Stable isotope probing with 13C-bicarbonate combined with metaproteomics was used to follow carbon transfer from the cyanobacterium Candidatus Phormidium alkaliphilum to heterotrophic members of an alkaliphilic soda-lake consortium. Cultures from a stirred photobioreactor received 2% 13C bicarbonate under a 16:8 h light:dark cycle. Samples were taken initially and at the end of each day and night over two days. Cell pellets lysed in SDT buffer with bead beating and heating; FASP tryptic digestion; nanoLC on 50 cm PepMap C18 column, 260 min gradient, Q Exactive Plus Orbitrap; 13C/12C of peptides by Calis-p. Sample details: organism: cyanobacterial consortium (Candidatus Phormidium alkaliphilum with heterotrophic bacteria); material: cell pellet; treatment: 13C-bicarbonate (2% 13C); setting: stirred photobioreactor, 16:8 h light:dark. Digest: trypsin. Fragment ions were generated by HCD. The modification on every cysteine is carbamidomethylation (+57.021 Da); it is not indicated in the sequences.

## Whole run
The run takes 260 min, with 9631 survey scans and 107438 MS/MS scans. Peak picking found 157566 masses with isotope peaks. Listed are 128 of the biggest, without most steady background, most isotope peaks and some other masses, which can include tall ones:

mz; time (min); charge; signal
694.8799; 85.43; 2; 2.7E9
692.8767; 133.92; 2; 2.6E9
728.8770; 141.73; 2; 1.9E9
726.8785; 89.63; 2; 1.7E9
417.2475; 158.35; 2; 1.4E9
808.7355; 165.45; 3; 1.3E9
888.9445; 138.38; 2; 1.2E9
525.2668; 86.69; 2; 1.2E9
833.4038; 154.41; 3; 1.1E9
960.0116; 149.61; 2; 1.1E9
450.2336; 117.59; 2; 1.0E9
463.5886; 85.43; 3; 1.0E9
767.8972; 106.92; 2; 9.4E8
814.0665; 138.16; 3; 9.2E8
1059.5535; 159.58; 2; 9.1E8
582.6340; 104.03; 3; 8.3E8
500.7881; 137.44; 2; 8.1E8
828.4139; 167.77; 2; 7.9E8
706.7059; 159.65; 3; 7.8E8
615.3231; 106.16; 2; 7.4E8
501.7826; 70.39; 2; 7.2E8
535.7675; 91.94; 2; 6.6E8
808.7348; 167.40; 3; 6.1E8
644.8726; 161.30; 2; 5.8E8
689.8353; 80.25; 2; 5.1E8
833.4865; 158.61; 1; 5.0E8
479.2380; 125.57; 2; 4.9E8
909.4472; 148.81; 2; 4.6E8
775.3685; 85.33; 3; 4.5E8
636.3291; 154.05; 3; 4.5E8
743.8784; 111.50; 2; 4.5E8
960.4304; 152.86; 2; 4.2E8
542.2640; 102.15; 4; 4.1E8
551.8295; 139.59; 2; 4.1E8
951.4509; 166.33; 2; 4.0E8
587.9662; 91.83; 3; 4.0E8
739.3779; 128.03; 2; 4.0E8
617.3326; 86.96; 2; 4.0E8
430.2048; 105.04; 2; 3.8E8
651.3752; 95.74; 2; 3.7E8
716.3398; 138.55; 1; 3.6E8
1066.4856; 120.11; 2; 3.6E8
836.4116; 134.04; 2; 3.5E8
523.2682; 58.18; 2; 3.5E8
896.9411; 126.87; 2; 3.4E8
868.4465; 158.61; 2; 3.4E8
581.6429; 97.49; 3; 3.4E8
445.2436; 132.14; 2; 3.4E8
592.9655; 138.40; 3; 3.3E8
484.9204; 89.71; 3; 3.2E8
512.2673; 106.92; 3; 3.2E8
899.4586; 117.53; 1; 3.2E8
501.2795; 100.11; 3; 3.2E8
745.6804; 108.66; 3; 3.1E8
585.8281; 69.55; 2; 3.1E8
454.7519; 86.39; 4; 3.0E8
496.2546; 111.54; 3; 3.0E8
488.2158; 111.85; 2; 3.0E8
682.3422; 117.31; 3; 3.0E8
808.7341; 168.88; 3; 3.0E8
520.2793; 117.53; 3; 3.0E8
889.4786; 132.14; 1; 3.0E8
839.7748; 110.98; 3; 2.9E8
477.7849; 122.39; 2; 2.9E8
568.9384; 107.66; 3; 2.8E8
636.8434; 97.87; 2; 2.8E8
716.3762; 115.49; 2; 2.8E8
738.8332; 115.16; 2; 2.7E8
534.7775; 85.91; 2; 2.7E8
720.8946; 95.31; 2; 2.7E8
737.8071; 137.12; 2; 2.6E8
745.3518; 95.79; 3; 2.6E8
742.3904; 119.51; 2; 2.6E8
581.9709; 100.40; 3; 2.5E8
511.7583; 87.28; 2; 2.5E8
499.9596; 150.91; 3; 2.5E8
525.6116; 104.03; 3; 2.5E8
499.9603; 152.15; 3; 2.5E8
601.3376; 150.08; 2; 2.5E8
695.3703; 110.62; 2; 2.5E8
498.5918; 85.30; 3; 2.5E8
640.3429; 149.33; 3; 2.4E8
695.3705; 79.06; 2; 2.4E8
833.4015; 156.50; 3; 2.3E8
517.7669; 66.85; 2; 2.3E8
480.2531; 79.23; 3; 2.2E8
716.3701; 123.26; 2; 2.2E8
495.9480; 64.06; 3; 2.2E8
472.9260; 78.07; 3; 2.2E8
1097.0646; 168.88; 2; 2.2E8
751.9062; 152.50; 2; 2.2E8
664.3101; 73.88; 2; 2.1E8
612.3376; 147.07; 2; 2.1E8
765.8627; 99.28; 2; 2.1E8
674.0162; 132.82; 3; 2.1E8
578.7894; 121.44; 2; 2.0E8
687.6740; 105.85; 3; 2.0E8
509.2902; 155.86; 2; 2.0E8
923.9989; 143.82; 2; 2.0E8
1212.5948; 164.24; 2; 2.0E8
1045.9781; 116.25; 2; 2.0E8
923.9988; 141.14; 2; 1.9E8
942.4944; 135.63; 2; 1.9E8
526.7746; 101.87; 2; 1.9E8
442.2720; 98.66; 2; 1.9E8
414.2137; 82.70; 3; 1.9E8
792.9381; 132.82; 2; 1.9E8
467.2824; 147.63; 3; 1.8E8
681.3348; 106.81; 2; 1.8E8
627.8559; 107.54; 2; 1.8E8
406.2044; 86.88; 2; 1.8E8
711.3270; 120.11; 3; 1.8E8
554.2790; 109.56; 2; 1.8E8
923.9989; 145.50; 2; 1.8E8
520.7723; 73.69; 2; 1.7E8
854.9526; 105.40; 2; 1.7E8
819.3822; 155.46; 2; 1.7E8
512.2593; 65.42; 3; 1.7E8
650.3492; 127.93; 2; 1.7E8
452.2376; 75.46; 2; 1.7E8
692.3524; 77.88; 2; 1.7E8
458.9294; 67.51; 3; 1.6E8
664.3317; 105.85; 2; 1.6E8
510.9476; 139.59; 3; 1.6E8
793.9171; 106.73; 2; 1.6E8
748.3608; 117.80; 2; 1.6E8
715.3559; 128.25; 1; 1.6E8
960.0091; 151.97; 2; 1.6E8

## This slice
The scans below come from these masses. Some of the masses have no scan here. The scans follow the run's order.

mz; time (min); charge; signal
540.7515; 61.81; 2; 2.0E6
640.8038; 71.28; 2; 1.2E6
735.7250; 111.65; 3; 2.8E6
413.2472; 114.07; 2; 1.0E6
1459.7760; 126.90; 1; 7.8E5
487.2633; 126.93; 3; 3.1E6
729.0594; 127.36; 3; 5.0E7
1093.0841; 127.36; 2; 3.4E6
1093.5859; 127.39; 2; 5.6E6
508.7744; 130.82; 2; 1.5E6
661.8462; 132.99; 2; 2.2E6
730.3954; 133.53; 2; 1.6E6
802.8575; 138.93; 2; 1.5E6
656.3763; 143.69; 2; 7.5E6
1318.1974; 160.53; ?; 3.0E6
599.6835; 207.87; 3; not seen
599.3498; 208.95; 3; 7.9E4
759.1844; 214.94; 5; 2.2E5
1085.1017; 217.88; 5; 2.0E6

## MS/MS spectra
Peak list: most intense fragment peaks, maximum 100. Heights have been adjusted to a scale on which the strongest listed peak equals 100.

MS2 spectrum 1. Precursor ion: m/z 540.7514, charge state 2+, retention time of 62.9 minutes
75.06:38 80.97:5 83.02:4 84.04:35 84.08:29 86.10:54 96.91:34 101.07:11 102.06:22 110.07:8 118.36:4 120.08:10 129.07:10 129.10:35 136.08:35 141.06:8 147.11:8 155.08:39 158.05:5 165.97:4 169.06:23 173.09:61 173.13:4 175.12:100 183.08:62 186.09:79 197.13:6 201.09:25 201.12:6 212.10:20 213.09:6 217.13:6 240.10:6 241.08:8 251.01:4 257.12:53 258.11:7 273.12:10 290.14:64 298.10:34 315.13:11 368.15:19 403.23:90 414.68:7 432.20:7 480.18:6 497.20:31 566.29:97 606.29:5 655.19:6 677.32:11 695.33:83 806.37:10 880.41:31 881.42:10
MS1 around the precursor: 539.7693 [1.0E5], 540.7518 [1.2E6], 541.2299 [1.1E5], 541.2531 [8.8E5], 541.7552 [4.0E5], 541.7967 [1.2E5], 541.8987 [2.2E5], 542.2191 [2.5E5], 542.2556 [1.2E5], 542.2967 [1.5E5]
Ranked matches:
- EAGQEYLDR | 0.99
Peak labels: imm. E-H2O 84.04; imm. L/I 86.10; imm. Q 101.07; a1 102.06; internal AG 129.07; imm. Y 136.08; a2 173.09; y1 175.12; b2-H2O 183.08; internal GQ 186.09; b2 201.09; b3-H2O 240.10; internal AGQ 257.12; b3 258.11; y2-NH3 273.12; y2 290.14; internal GQE 315.13; b4-H2O 368.15; y3 403.23; y7-NH3 2+ 432.20; b5-H2O 497.20; y4 566.29; y5-H2O 677.32; y5 695.33; y6-NH3 806.37; y7 880.41

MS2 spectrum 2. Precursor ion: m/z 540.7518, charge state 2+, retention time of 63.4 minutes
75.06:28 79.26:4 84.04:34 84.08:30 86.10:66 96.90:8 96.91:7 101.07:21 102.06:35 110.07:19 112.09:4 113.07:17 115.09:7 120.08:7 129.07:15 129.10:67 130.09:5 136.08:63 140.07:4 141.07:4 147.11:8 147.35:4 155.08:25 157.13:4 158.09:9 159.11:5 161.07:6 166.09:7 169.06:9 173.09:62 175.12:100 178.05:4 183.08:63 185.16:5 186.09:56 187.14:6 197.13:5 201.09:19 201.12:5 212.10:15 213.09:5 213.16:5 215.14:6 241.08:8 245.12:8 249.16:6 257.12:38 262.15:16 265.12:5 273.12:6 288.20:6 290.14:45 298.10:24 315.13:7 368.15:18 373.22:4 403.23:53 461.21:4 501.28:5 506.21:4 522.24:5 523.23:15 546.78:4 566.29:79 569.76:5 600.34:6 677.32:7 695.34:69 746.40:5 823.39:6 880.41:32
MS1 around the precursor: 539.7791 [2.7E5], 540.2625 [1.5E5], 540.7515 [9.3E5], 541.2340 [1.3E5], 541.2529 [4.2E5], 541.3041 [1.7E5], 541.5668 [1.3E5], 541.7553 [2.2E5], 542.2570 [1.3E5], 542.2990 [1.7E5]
The same precursor as scan 1. Shared peaks include scan 1's b2, y1, y2, y3, y4, y5 and y7.
Ranked matches:
- EAGQEYLDR | 0.99
Peak labels: imm. E-H2O 84.04; imm. L/I 86.10; imm. Q 101.07; a1 102.06; imm. R-NH3 112.09; internal AG 129.07; imm. Y 136.08; y1-NH3 158.09; a2 173.09; y1 175.12; b2-H2O 183.08; internal GQ 186.09; b2 201.09; internal AGQ 257.12; y2-NH3 273.12; y2 290.14; internal GQE 315.13; b4-H2O 368.15; y3 403.23; y4 566.29; y5-H2O 677.32; y5 695.34; y6 823.39; y7 880.41

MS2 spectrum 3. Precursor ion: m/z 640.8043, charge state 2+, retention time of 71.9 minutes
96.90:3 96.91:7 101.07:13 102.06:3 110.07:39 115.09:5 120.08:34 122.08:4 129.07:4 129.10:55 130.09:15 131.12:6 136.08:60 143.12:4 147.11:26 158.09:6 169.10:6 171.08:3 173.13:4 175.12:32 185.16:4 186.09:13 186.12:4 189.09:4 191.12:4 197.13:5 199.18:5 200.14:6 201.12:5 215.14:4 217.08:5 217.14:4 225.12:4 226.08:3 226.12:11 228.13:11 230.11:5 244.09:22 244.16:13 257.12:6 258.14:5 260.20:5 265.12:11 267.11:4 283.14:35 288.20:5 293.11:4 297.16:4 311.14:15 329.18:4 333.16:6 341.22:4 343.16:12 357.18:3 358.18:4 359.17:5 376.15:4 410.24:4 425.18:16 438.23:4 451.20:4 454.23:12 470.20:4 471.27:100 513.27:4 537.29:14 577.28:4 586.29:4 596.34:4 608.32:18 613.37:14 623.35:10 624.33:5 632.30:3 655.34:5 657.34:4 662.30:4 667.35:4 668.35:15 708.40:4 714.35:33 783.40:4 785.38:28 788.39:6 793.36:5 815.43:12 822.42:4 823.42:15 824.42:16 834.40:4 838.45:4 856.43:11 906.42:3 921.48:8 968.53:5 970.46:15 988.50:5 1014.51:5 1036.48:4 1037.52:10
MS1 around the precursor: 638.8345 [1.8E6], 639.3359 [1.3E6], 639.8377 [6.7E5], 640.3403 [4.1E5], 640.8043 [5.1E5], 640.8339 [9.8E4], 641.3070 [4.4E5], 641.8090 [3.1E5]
Ranked matches:
- YFNAAGADPQAR | 0.99
Peak labels: imm. Q 101.07; imm. F 120.08; imm. Y 136.08; y1-NH3 158.09; y1 175.12; internal GAD 244.09; internal NAA 257.12; a2 283.14; internal PQA 297.16; b2 311.14; internal FNA 333.16; b3 425.18; y4-NH3 454.23; y4 471.27; y5 586.29; precursor-NH3 2+ 632.30; y6 657.34; y7 714.35; y8 785.38; y9 856.43; y10 970.46

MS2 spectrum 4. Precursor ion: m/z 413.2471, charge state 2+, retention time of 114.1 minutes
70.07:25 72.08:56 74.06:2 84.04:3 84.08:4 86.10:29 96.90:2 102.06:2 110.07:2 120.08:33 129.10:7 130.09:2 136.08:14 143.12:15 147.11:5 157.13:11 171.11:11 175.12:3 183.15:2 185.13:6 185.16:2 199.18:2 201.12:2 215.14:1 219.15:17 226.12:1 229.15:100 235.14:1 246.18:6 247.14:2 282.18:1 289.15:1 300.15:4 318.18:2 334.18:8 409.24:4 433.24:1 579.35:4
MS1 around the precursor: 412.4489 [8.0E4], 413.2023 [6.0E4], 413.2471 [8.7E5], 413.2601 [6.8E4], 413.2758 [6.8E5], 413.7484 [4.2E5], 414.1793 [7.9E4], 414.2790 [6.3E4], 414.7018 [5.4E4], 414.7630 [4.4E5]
Ranked matches:
- VFGLYVK | 0.90
Peak labels: imm. V 72.08; imm. K-NH3 84.08; imm. L/I 86.10; imm. F 120.08; y1-H2O 129.10; y1-NH3 130.09; imm. Y 136.08; internal GL-CO 143.12; y1 147.11; internal GL 171.11; a2 219.15; y2-NH3 229.15; y2 246.18; b2 247.14; internal FGL 318.18; internal GLY 334.18; y3 409.24; internal GLYV 433.24; y5 579.35

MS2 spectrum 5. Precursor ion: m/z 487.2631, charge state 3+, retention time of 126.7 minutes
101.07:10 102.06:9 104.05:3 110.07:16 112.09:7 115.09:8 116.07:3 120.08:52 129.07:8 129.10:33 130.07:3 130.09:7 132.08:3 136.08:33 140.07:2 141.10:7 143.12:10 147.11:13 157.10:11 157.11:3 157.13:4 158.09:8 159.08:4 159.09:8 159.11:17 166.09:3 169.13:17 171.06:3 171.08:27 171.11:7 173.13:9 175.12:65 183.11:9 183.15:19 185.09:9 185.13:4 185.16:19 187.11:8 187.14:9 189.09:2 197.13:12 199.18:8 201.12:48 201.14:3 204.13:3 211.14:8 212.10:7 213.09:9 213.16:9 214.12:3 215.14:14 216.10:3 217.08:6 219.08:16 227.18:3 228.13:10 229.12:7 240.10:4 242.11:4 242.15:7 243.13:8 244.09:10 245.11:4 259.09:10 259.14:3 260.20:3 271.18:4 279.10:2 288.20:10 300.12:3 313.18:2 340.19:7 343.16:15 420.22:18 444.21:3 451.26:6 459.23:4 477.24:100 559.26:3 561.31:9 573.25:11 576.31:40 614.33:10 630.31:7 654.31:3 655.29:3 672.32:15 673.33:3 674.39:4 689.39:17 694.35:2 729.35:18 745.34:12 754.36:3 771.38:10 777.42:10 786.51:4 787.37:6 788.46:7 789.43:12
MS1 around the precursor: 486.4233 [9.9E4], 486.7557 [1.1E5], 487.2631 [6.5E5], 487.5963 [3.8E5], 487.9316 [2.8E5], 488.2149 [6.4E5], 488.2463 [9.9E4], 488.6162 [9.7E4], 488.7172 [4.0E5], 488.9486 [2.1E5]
Ranked matches:
- TDINEVVLVGGSTR | 0.99
Peak labels: imm. E 102.06; imm. R-NH3 112.09; y1-H2O 157.11; y1-NH3 158.09; y1 175.12; a2 189.09; internal VGG 214.12; b2 217.08; y2-NH3 259.14; internal DIN 343.16; y4 420.22; b4 444.21; y5-H2O 459.23; y5 477.24; b5 573.25; y6 576.31; b6-H2O 654.31; b6-NH3 655.29; b6 672.32; y7 689.39; b7-NH3 754.36; b7 771.38; y8 788.46

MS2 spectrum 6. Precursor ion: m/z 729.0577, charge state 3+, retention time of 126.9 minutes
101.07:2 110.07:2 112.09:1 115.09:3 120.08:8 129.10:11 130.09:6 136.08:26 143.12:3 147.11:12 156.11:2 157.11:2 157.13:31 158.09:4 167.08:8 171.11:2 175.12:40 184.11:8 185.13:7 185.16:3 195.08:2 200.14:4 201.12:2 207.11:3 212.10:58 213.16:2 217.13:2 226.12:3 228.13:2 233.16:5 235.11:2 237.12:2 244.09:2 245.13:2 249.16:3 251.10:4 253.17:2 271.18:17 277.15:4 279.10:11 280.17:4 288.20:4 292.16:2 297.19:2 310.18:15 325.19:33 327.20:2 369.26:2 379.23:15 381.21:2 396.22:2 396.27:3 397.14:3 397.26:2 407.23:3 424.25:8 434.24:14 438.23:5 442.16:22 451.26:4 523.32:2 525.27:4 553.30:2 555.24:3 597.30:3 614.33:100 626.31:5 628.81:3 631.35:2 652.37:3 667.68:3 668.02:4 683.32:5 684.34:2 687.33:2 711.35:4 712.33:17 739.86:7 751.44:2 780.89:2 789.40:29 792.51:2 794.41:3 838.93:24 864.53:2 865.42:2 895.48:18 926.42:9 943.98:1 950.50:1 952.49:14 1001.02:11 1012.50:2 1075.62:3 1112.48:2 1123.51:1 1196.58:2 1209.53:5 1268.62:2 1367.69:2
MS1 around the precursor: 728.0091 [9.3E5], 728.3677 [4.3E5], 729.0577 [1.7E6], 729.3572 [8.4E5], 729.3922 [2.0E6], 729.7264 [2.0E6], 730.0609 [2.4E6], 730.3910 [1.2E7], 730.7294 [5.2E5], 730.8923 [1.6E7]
Ranked matches:
- AIPNLVVIRPADGNETSGAYK | 0.99
Peak labels: imm. R-NH3 112.09; y1-H2O 129.10; y1-NH3 130.09; imm. Y 136.08; y1 147.11; a2 157.13; b2 185.13; internal ADG 244.09; y2-H2O 292.16; y2 310.18; internal IPN 325.19; internal NLV 327.20; internal VIR 369.26; y3 381.21; b4 396.22; internal PNLV 424.25; y4 438.23; internal PNLVV 523.32; y5 525.27; y6 626.31; y19 3+ 667.68; y19 3+ 13C 668.02; y13 2+ 683.32; y14 2+ 739.86; y15-NH3 2+ 780.89; y15 2+ 789.40; y16 2+ 838.93; y17 2+ 895.48; y9 926.42; y18-NH3 2+ 943.98; y18 2+ 952.49; y19 2+ 1001.02; y11 1112.48; y12 1209.53

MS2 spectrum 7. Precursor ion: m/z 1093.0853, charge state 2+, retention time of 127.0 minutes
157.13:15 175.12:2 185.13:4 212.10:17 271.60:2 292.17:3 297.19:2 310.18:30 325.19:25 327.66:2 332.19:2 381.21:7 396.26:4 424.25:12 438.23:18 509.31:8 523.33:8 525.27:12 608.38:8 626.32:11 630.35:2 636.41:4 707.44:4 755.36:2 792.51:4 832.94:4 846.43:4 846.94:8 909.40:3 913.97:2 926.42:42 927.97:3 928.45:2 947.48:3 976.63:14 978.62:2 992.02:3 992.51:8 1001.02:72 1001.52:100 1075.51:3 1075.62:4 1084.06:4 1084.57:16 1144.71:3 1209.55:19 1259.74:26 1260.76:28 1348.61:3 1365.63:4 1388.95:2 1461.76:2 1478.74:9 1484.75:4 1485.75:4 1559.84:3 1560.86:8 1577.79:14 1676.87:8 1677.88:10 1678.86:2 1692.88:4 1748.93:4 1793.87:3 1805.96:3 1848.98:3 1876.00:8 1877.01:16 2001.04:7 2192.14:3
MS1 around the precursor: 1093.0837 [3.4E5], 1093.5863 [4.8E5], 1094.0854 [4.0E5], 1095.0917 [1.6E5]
The same neutral mass as scan 6, in a different charge state and at about the same time. Shared peaks include scan 6's y2, y3, y4, y5, y6, y9, y12 and y19 2+.
Ranked matches:
- AIPNLVVIRPADGNETSGAYK | 0.99
Peak labels: a2 157.13; b2 185.13; internal PN 212.10; y2-H2O 292.17; y2 310.18; internal IPN 325.19; y3 381.21; internal PNLV 424.25; y4 438.23; b5 509.31; internal PNLVV 523.33; y5 525.27; b6 608.38; y6 626.32; internal PNLVVI 636.41; b7 707.44; y7 755.36; y9-NH3 909.40; y9 926.42; b9 976.63; y19-H2O 2+ 992.02; y19-NH3 2+ 992.51; y19 2+ 1001.02; y19 2+ 13C 1001.52; precursor-H2O 2+ 1084.06; precursor-NH3 2+ 1084.57; b11 1144.71; y12 1209.55; b12 1259.74; b12 13C 1260.76; y13-NH3 1348.61; y13 1365.63; y14 1478.74; b15 1559.84; y15 1577.79; y16 1676.87; y16 13C 1677.88; b19 1876.00; b19 13C 1877.01; y19 2001.04

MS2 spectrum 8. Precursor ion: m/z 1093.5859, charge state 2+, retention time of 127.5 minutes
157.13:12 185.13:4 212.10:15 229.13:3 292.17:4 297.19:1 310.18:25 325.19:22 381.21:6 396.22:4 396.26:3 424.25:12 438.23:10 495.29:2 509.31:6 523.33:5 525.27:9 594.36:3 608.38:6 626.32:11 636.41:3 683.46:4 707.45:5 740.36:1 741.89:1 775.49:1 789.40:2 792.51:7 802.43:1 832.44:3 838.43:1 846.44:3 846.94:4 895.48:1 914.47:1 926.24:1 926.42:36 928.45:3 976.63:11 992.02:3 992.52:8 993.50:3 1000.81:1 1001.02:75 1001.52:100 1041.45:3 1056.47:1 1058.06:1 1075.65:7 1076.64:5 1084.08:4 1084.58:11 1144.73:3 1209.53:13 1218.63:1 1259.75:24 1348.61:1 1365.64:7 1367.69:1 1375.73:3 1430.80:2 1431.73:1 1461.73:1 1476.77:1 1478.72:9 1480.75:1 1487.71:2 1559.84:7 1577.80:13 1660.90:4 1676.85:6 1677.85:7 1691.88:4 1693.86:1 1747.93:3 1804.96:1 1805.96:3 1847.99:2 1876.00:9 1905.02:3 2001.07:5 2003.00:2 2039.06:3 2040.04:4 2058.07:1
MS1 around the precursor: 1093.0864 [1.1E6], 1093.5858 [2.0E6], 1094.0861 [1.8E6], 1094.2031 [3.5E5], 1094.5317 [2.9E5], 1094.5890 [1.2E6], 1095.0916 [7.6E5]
Ranked matches:
- AIPNLVVIRPADGNETSGAYK with an M+1 precursor | 0.99
Peak labels: a2 157.13; b2 185.13; internal PN 212.10; y2-H2O 292.17; y2 310.18; internal IPN 325.19; y3 381.21; b4 396.22; internal PNLV 424.25; y4 438.23; b5 509.31; internal PNLVV 523.33; y5 525.27; b6 608.38; y6 626.32; internal PNLVVI 636.41; b7 707.45; y15 2+ 789.40; y17 2+ 895.48; y9 926.42; b9 976.63; y19-H2O 2+ 992.02; y19-NH3 2+ 992.52; y19 2+ 1001.02; y19 2+ 13C 1001.52; y10 1041.45; precursor-H2O 2+ 1084.08; precursor-NH3 2+ 1084.58; b11 1144.73; y12 1209.53; b12 1259.75; y13-NH3 1348.61; y13 1365.64; b14 1430.80; y14 1478.72; b15 1559.84; y15 1577.80; b16 1660.90; y16 1676.85; y16 13C 1677.85; b17 1747.93; b18 1804.96; b18 13C 1805.96; a19 1847.99; b19 1876.00; b20 2039.06; b20 13C 2040.04

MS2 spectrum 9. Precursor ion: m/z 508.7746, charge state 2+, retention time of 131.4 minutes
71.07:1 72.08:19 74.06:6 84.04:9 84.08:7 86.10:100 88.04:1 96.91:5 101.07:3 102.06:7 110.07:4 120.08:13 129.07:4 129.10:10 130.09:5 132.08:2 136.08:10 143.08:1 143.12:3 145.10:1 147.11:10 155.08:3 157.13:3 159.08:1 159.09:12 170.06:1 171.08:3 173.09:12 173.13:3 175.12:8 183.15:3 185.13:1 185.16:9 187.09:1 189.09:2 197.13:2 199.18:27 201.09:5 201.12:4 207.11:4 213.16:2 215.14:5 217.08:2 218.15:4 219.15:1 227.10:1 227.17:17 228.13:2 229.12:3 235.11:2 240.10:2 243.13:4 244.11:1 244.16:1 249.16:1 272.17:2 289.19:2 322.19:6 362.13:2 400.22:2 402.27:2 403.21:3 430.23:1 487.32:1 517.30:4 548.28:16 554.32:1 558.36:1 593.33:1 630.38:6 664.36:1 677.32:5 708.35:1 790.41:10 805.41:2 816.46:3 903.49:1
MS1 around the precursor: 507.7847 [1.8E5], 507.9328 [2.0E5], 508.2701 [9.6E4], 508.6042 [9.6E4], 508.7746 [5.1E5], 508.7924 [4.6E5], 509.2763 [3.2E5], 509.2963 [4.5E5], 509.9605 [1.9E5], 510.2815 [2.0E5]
Ranked matches:
- AEWLDLAAK | 0.99
Peak labels: imm. E-H2O 84.04; imm. K-NH3 84.08; imm. L/I 86.10; imm. D 88.04; imm. E 102.06; y1-H2O 129.10; y1-NH3 130.09; y1 147.11; imm. W 159.09; a2 173.09; b2 201.09; y2-NH3 201.12; y2 218.15; y3 289.19; y7-NH3 2+ 400.22; y4 402.27; y5 517.30; y6 630.38; y7 816.46
Probably co-isolated: ILLEPEFR, charge 2, m/z 508.79; its peaks: y1 175.12; b2 227.17; y2 322.19; y4 548.28; y5 677.32; y6 790.41; y7 903.49

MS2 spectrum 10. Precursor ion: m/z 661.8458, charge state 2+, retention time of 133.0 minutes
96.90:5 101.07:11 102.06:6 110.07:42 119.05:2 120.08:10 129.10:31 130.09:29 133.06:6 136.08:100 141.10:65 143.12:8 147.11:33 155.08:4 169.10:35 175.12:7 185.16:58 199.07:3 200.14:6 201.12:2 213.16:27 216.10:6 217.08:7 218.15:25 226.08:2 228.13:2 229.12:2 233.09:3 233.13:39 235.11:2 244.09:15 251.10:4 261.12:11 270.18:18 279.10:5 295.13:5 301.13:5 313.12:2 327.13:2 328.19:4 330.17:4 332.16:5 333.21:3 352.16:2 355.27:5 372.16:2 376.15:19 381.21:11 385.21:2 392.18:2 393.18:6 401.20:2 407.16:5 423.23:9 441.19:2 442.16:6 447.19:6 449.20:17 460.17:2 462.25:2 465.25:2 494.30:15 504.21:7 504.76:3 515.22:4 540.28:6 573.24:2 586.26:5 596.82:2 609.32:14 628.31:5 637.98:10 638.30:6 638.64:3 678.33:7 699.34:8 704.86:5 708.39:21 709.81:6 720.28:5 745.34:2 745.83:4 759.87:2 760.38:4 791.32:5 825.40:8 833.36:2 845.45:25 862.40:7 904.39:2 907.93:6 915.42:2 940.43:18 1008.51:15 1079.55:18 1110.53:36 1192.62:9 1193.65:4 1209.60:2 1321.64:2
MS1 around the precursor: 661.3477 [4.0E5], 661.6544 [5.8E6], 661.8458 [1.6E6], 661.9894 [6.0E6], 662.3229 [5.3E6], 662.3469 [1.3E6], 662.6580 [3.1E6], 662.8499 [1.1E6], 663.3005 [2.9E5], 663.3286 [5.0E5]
Ranked matches:
- IVGIDFSEESVK | 0.99
Peak labels: imm. E 102.06; imm. F 120.08; y1-H2O 129.10; y1-NH3 130.09; y1 147.11; a2 185.16; b2 213.16; b3 270.18; y3 333.21; internal VGID 385.21; y4 462.25; y6 678.33; y7 825.40; y8 940.43; y10 1110.53; y11 1209.60

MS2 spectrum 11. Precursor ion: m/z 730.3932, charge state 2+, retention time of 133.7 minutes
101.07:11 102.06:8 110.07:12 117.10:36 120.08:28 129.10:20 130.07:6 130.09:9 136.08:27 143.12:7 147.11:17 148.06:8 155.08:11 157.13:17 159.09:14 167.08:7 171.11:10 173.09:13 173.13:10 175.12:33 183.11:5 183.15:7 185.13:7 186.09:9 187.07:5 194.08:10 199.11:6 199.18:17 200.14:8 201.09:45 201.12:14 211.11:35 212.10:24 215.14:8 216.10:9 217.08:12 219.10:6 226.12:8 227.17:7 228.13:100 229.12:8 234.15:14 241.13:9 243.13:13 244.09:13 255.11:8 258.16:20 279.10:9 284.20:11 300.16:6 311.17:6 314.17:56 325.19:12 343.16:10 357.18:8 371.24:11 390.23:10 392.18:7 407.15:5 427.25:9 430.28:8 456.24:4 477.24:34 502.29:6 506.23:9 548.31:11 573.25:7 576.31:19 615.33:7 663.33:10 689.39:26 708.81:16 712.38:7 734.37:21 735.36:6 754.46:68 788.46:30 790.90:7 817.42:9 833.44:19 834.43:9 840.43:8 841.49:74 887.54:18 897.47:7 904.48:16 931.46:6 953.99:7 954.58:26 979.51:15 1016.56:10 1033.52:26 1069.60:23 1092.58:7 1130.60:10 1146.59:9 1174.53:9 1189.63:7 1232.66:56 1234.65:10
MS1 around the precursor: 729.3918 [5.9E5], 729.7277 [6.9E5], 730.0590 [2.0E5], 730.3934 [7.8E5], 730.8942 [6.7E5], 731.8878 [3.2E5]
The same neutral mass as scan 5, in a different charge state, but 7 min later. Recurring here: scan 5's b2, b5, y1, y5, y6, y7 and y8.
Ranked matches:
- TDINEVVLVGGSTR | 0.90
Peak labels: imm. E 102.06; y1 175.12; b2 217.08; y5 477.24; b5 573.25; y6 576.31; y7 689.39; y8 788.46

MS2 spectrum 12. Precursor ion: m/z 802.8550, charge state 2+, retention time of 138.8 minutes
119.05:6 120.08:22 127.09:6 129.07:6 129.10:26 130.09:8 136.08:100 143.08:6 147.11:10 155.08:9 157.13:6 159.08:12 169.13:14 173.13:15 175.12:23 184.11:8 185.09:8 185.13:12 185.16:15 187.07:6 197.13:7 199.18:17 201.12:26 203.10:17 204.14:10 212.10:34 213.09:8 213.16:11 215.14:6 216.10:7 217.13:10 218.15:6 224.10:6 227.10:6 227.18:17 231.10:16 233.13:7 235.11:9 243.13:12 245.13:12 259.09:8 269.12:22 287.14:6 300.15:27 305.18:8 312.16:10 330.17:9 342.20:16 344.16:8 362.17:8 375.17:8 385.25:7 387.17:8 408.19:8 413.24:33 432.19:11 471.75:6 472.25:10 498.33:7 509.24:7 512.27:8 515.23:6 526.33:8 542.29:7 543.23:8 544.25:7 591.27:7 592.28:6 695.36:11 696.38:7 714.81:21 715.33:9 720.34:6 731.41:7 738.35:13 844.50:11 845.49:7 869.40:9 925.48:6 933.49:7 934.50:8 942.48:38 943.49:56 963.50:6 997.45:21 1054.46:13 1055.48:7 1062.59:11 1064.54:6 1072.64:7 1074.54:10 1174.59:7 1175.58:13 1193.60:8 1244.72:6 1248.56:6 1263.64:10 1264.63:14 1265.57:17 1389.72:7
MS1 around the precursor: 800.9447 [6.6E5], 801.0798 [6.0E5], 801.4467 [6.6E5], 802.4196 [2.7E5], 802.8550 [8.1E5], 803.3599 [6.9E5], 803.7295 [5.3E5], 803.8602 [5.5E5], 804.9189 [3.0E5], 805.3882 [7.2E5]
Ranked matches:
- FPYTTQMQGPNYAS | 0.85
- something unlisted | 0.15
Peak labels: imm. F 120.08; imm. Y 136.08; y2-H2O 159.08; a2 217.13; b2 245.13; internal GPN 269.12; internal PYT-H2O 344.16; internal PYT 362.17; internal PNY 375.17; b3 408.19; internal GPNY 432.19; b4 509.24; b5-H2O 592.28; b6-H2O 720.34; b6 738.35; b7 869.40; b8 997.45; b9 1054.46; b11-NH3 1248.56; b11 1265.57

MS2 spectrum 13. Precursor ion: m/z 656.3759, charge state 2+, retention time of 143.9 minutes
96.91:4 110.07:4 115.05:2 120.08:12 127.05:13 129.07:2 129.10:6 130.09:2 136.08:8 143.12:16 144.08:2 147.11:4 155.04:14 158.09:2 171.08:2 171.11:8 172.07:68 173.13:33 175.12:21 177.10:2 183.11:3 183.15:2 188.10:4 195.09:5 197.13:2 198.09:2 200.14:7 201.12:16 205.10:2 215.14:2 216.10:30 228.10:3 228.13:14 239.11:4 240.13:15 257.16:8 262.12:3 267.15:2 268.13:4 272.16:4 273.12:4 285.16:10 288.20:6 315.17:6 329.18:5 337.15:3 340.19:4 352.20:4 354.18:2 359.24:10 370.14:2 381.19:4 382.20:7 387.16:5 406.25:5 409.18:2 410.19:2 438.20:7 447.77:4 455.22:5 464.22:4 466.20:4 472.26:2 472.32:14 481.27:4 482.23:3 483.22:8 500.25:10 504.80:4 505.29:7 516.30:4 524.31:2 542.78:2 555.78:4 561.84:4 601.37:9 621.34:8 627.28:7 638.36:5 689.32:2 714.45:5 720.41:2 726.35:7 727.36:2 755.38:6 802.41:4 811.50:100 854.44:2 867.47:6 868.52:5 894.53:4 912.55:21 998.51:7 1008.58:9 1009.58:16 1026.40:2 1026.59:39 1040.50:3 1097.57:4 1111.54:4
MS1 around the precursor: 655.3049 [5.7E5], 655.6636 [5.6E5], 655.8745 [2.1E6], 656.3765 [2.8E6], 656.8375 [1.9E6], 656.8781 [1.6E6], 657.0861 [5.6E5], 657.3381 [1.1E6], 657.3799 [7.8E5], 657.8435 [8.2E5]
Ranked matches:
- GNINTPLELAIR with an M+1 precursor | 0.99
Peak labels: a2 144.08; b2-NH3 155.04; y1-NH3 158.09; b2 172.07; y1 175.12; internal NT-CO 188.10; internal NT-H2O 198.09; internal NI-CO 200.14; internal NT 216.10; internal NI 228.13; a3 257.16; b3-H2O 267.15; b3-NH3 268.13; b3 285.16; y2 288.20; internal INT 329.18; internal PLE 340.19; y3 359.24; b4-H2O 381.19; y7 2+ 406.25; y8-H2O 2+ 447.77; y4 472.32; b5-NH3 483.22; b5 500.25; y9-H2O 2+ 504.80; y9-NH3 2+ 505.29; internal PLELA 524.31; y5 601.37; y6 714.45; y7 811.50; y8-H2O 894.53; y8 912.55; y9-H2O 1008.58; y9-H2O 13C 1009.58; y9 1026.59

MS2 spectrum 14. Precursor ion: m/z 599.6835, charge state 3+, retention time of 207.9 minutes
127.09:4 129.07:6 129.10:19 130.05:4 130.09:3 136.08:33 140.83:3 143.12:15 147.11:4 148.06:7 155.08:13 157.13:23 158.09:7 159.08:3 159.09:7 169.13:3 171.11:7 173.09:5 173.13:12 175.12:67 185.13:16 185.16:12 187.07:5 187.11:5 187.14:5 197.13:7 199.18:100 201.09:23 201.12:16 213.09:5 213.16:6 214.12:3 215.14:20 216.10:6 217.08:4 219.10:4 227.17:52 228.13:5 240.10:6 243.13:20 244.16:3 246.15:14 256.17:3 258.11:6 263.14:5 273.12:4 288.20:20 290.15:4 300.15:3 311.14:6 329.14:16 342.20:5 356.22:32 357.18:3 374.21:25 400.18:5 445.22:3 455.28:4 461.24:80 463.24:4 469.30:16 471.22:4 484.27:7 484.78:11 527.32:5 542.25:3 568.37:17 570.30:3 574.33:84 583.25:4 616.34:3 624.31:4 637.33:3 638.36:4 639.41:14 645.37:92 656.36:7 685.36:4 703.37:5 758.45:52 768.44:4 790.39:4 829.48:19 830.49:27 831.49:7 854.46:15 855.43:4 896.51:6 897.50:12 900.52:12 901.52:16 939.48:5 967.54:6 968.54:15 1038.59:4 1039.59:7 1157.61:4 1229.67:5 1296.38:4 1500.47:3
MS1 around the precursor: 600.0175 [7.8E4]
Ranked matches:
- LLELVAEQAALALSQAR with an M+1 precursor | 0.99
Peak labels: internal VA-CO 143.12; internal AL-CO 157.13; y1-NH3 158.09; internal VA 171.11; internal AE-CO 173.09; internal LS-CO 173.13; y1 175.12; internal AL 185.13; internal LV-CO 185.16; a2 199.18; internal AE 201.09; internal LS 201.12; internal LV 213.16; internal LE-CO 215.14; internal SQ 216.10; b2 227.17; internal EQ-H2O 240.10; internal LE 243.13; y2 246.15; internal AAL 256.17; internal EQ 258.11; internal VAE 300.15; internal AEQ-H2O 311.14; internal AEQ 329.14; internal ELV 342.20; b3 356.22; y3 374.21; internal AEQA 400.18; internal LELV 455.28; y4 461.24; b4 469.30; b5 568.37; y11-H2O 2+ 570.30; y5 574.33; b6 639.41; y6 645.37; y7 758.45; b7 768.44; y8 829.48; y8 13C 830.49; b8 896.51; y9 900.52; y9 13C 901.52; b9 967.54; b9 13C 968.54; y11 1157.61

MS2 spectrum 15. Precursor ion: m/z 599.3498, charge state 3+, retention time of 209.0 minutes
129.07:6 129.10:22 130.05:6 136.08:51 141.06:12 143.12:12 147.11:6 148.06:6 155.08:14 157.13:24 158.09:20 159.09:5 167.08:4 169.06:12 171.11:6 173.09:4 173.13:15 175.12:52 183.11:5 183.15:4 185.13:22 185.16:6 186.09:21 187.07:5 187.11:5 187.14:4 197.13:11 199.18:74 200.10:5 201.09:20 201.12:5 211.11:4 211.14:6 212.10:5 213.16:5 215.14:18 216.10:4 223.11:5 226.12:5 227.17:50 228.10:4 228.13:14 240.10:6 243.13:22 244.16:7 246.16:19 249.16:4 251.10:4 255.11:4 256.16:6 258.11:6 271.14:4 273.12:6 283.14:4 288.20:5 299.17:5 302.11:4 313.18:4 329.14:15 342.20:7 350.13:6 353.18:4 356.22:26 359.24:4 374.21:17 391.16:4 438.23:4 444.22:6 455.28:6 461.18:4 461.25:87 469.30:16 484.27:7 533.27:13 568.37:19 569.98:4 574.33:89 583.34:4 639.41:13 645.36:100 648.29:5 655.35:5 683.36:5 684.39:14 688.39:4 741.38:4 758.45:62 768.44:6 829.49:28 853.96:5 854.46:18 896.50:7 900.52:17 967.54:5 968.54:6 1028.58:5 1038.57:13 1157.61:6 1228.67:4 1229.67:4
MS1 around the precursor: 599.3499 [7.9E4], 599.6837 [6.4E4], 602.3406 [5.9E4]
Ranked matches:
- LLELVAEQAALALSQAR | 0.99
Peak labels: internal VA-CO 143.12; internal AL-CO 157.13; y1-NH3 158.09; internal VA 171.11; internal AE-CO 173.09; internal LS-CO 173.13; y1 175.12; internal LS-H2O 183.11; internal AL 185.13; internal LV-CO 185.16; a2 199.18; internal QA 200.10; internal AE 201.09; internal LS 201.12; internal LV 213.16; internal LE-CO 215.14; internal SQ 216.10; b2 227.17; internal EQ-H2O 240.10; internal LE 243.13; y2 246.16; internal AAL 256.16; internal EQ 258.11; internal QAA 271.14; internal AEQ 329.14; internal ELV 342.20; b3 356.22; y3 374.21; y4-NH3 444.22; internal LELV 455.28; y4 461.25; b4 469.30; b5 568.37; y5 574.33; b6 639.41; y6 645.36; y7 758.45; b7 768.44; y8 829.49; b8 896.50; y9 900.52; b9 967.54; b9 13C 968.54; y10 1028.58; b10 1038.57; y12 1228.67; y12 13C 1229.67

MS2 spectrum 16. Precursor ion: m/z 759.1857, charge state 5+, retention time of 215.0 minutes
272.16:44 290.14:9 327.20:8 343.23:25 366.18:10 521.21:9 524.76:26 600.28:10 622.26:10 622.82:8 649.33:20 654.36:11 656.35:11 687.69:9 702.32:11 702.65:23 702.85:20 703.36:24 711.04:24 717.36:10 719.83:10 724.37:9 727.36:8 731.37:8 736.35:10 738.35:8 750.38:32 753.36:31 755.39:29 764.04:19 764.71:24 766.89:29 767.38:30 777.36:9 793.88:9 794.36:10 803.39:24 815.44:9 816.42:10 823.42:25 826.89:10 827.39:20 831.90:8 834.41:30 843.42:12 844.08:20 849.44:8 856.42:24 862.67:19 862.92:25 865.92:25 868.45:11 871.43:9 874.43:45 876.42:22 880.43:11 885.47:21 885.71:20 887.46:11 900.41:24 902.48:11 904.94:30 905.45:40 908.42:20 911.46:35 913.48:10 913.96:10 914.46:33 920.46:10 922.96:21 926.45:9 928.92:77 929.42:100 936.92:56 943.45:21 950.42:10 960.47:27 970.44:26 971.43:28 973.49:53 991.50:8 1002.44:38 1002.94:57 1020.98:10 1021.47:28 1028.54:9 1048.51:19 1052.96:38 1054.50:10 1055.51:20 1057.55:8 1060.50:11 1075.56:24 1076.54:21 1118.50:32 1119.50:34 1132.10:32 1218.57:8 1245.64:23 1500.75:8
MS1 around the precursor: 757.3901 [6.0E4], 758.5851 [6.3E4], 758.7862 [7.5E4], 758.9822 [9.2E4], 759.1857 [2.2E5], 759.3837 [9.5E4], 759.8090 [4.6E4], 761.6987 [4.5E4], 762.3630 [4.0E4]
Ranked matches:
- HDITEPIRVEVDQIYHLACPASPVHYQYNPVK with an M+3 precursor | 0.90
Peak labels: y3 343.23; b3 366.18; y8 2+ 524.76; y10 2+ 622.82; b16 3+ 649.33; b12 2+ 702.85; b12 2+ 13C 703.36; y6-NH3 731.37; y13 2+ 750.38; b19 3+ 764.04; b13 2+ 766.89; b13 2+ 13C 767.38; b14 2+ 823.42; y15 2+ 865.92; b15 2+ 904.94; b15 2+ 13C 905.45; y7 911.46; y16-NH3 2+ 913.96; b24 3+ 914.46; b16 2+ 973.49; y8 1048.51

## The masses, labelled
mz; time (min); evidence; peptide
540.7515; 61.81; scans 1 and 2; EAGQEYLDR
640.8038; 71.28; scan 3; YFNAAGADPQAR
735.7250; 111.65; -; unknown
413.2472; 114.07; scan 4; VFGLYVK
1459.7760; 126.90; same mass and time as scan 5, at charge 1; TDINEVVLVGGSTR
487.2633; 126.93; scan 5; TDINEVVLVGGSTR
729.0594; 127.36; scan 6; AIPNLVVIRPADGNETSGAYK
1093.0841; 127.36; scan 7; AIPNLVVIRPADGNETSGAYK
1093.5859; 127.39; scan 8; AIPNLVVIRPADGNETSGAYK with an M+1 precursor
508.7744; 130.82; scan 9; AEWLDLAAK
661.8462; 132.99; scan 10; IVGIDFSEESVK
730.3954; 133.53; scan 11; TDINEVVLVGGSTR
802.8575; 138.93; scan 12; FPYTTQMQGPNYAS
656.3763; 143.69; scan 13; GNINTPLELAIR with an M+1 precursor
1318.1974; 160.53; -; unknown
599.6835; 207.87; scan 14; LLELVAEQAALALSQAR with an M+1 precursor
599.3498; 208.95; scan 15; LLELVAEQAALALSQAR
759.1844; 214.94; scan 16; HDITEPIRVEVDQIYHLACPASPVHYQYNPVK with an M+3 precursor
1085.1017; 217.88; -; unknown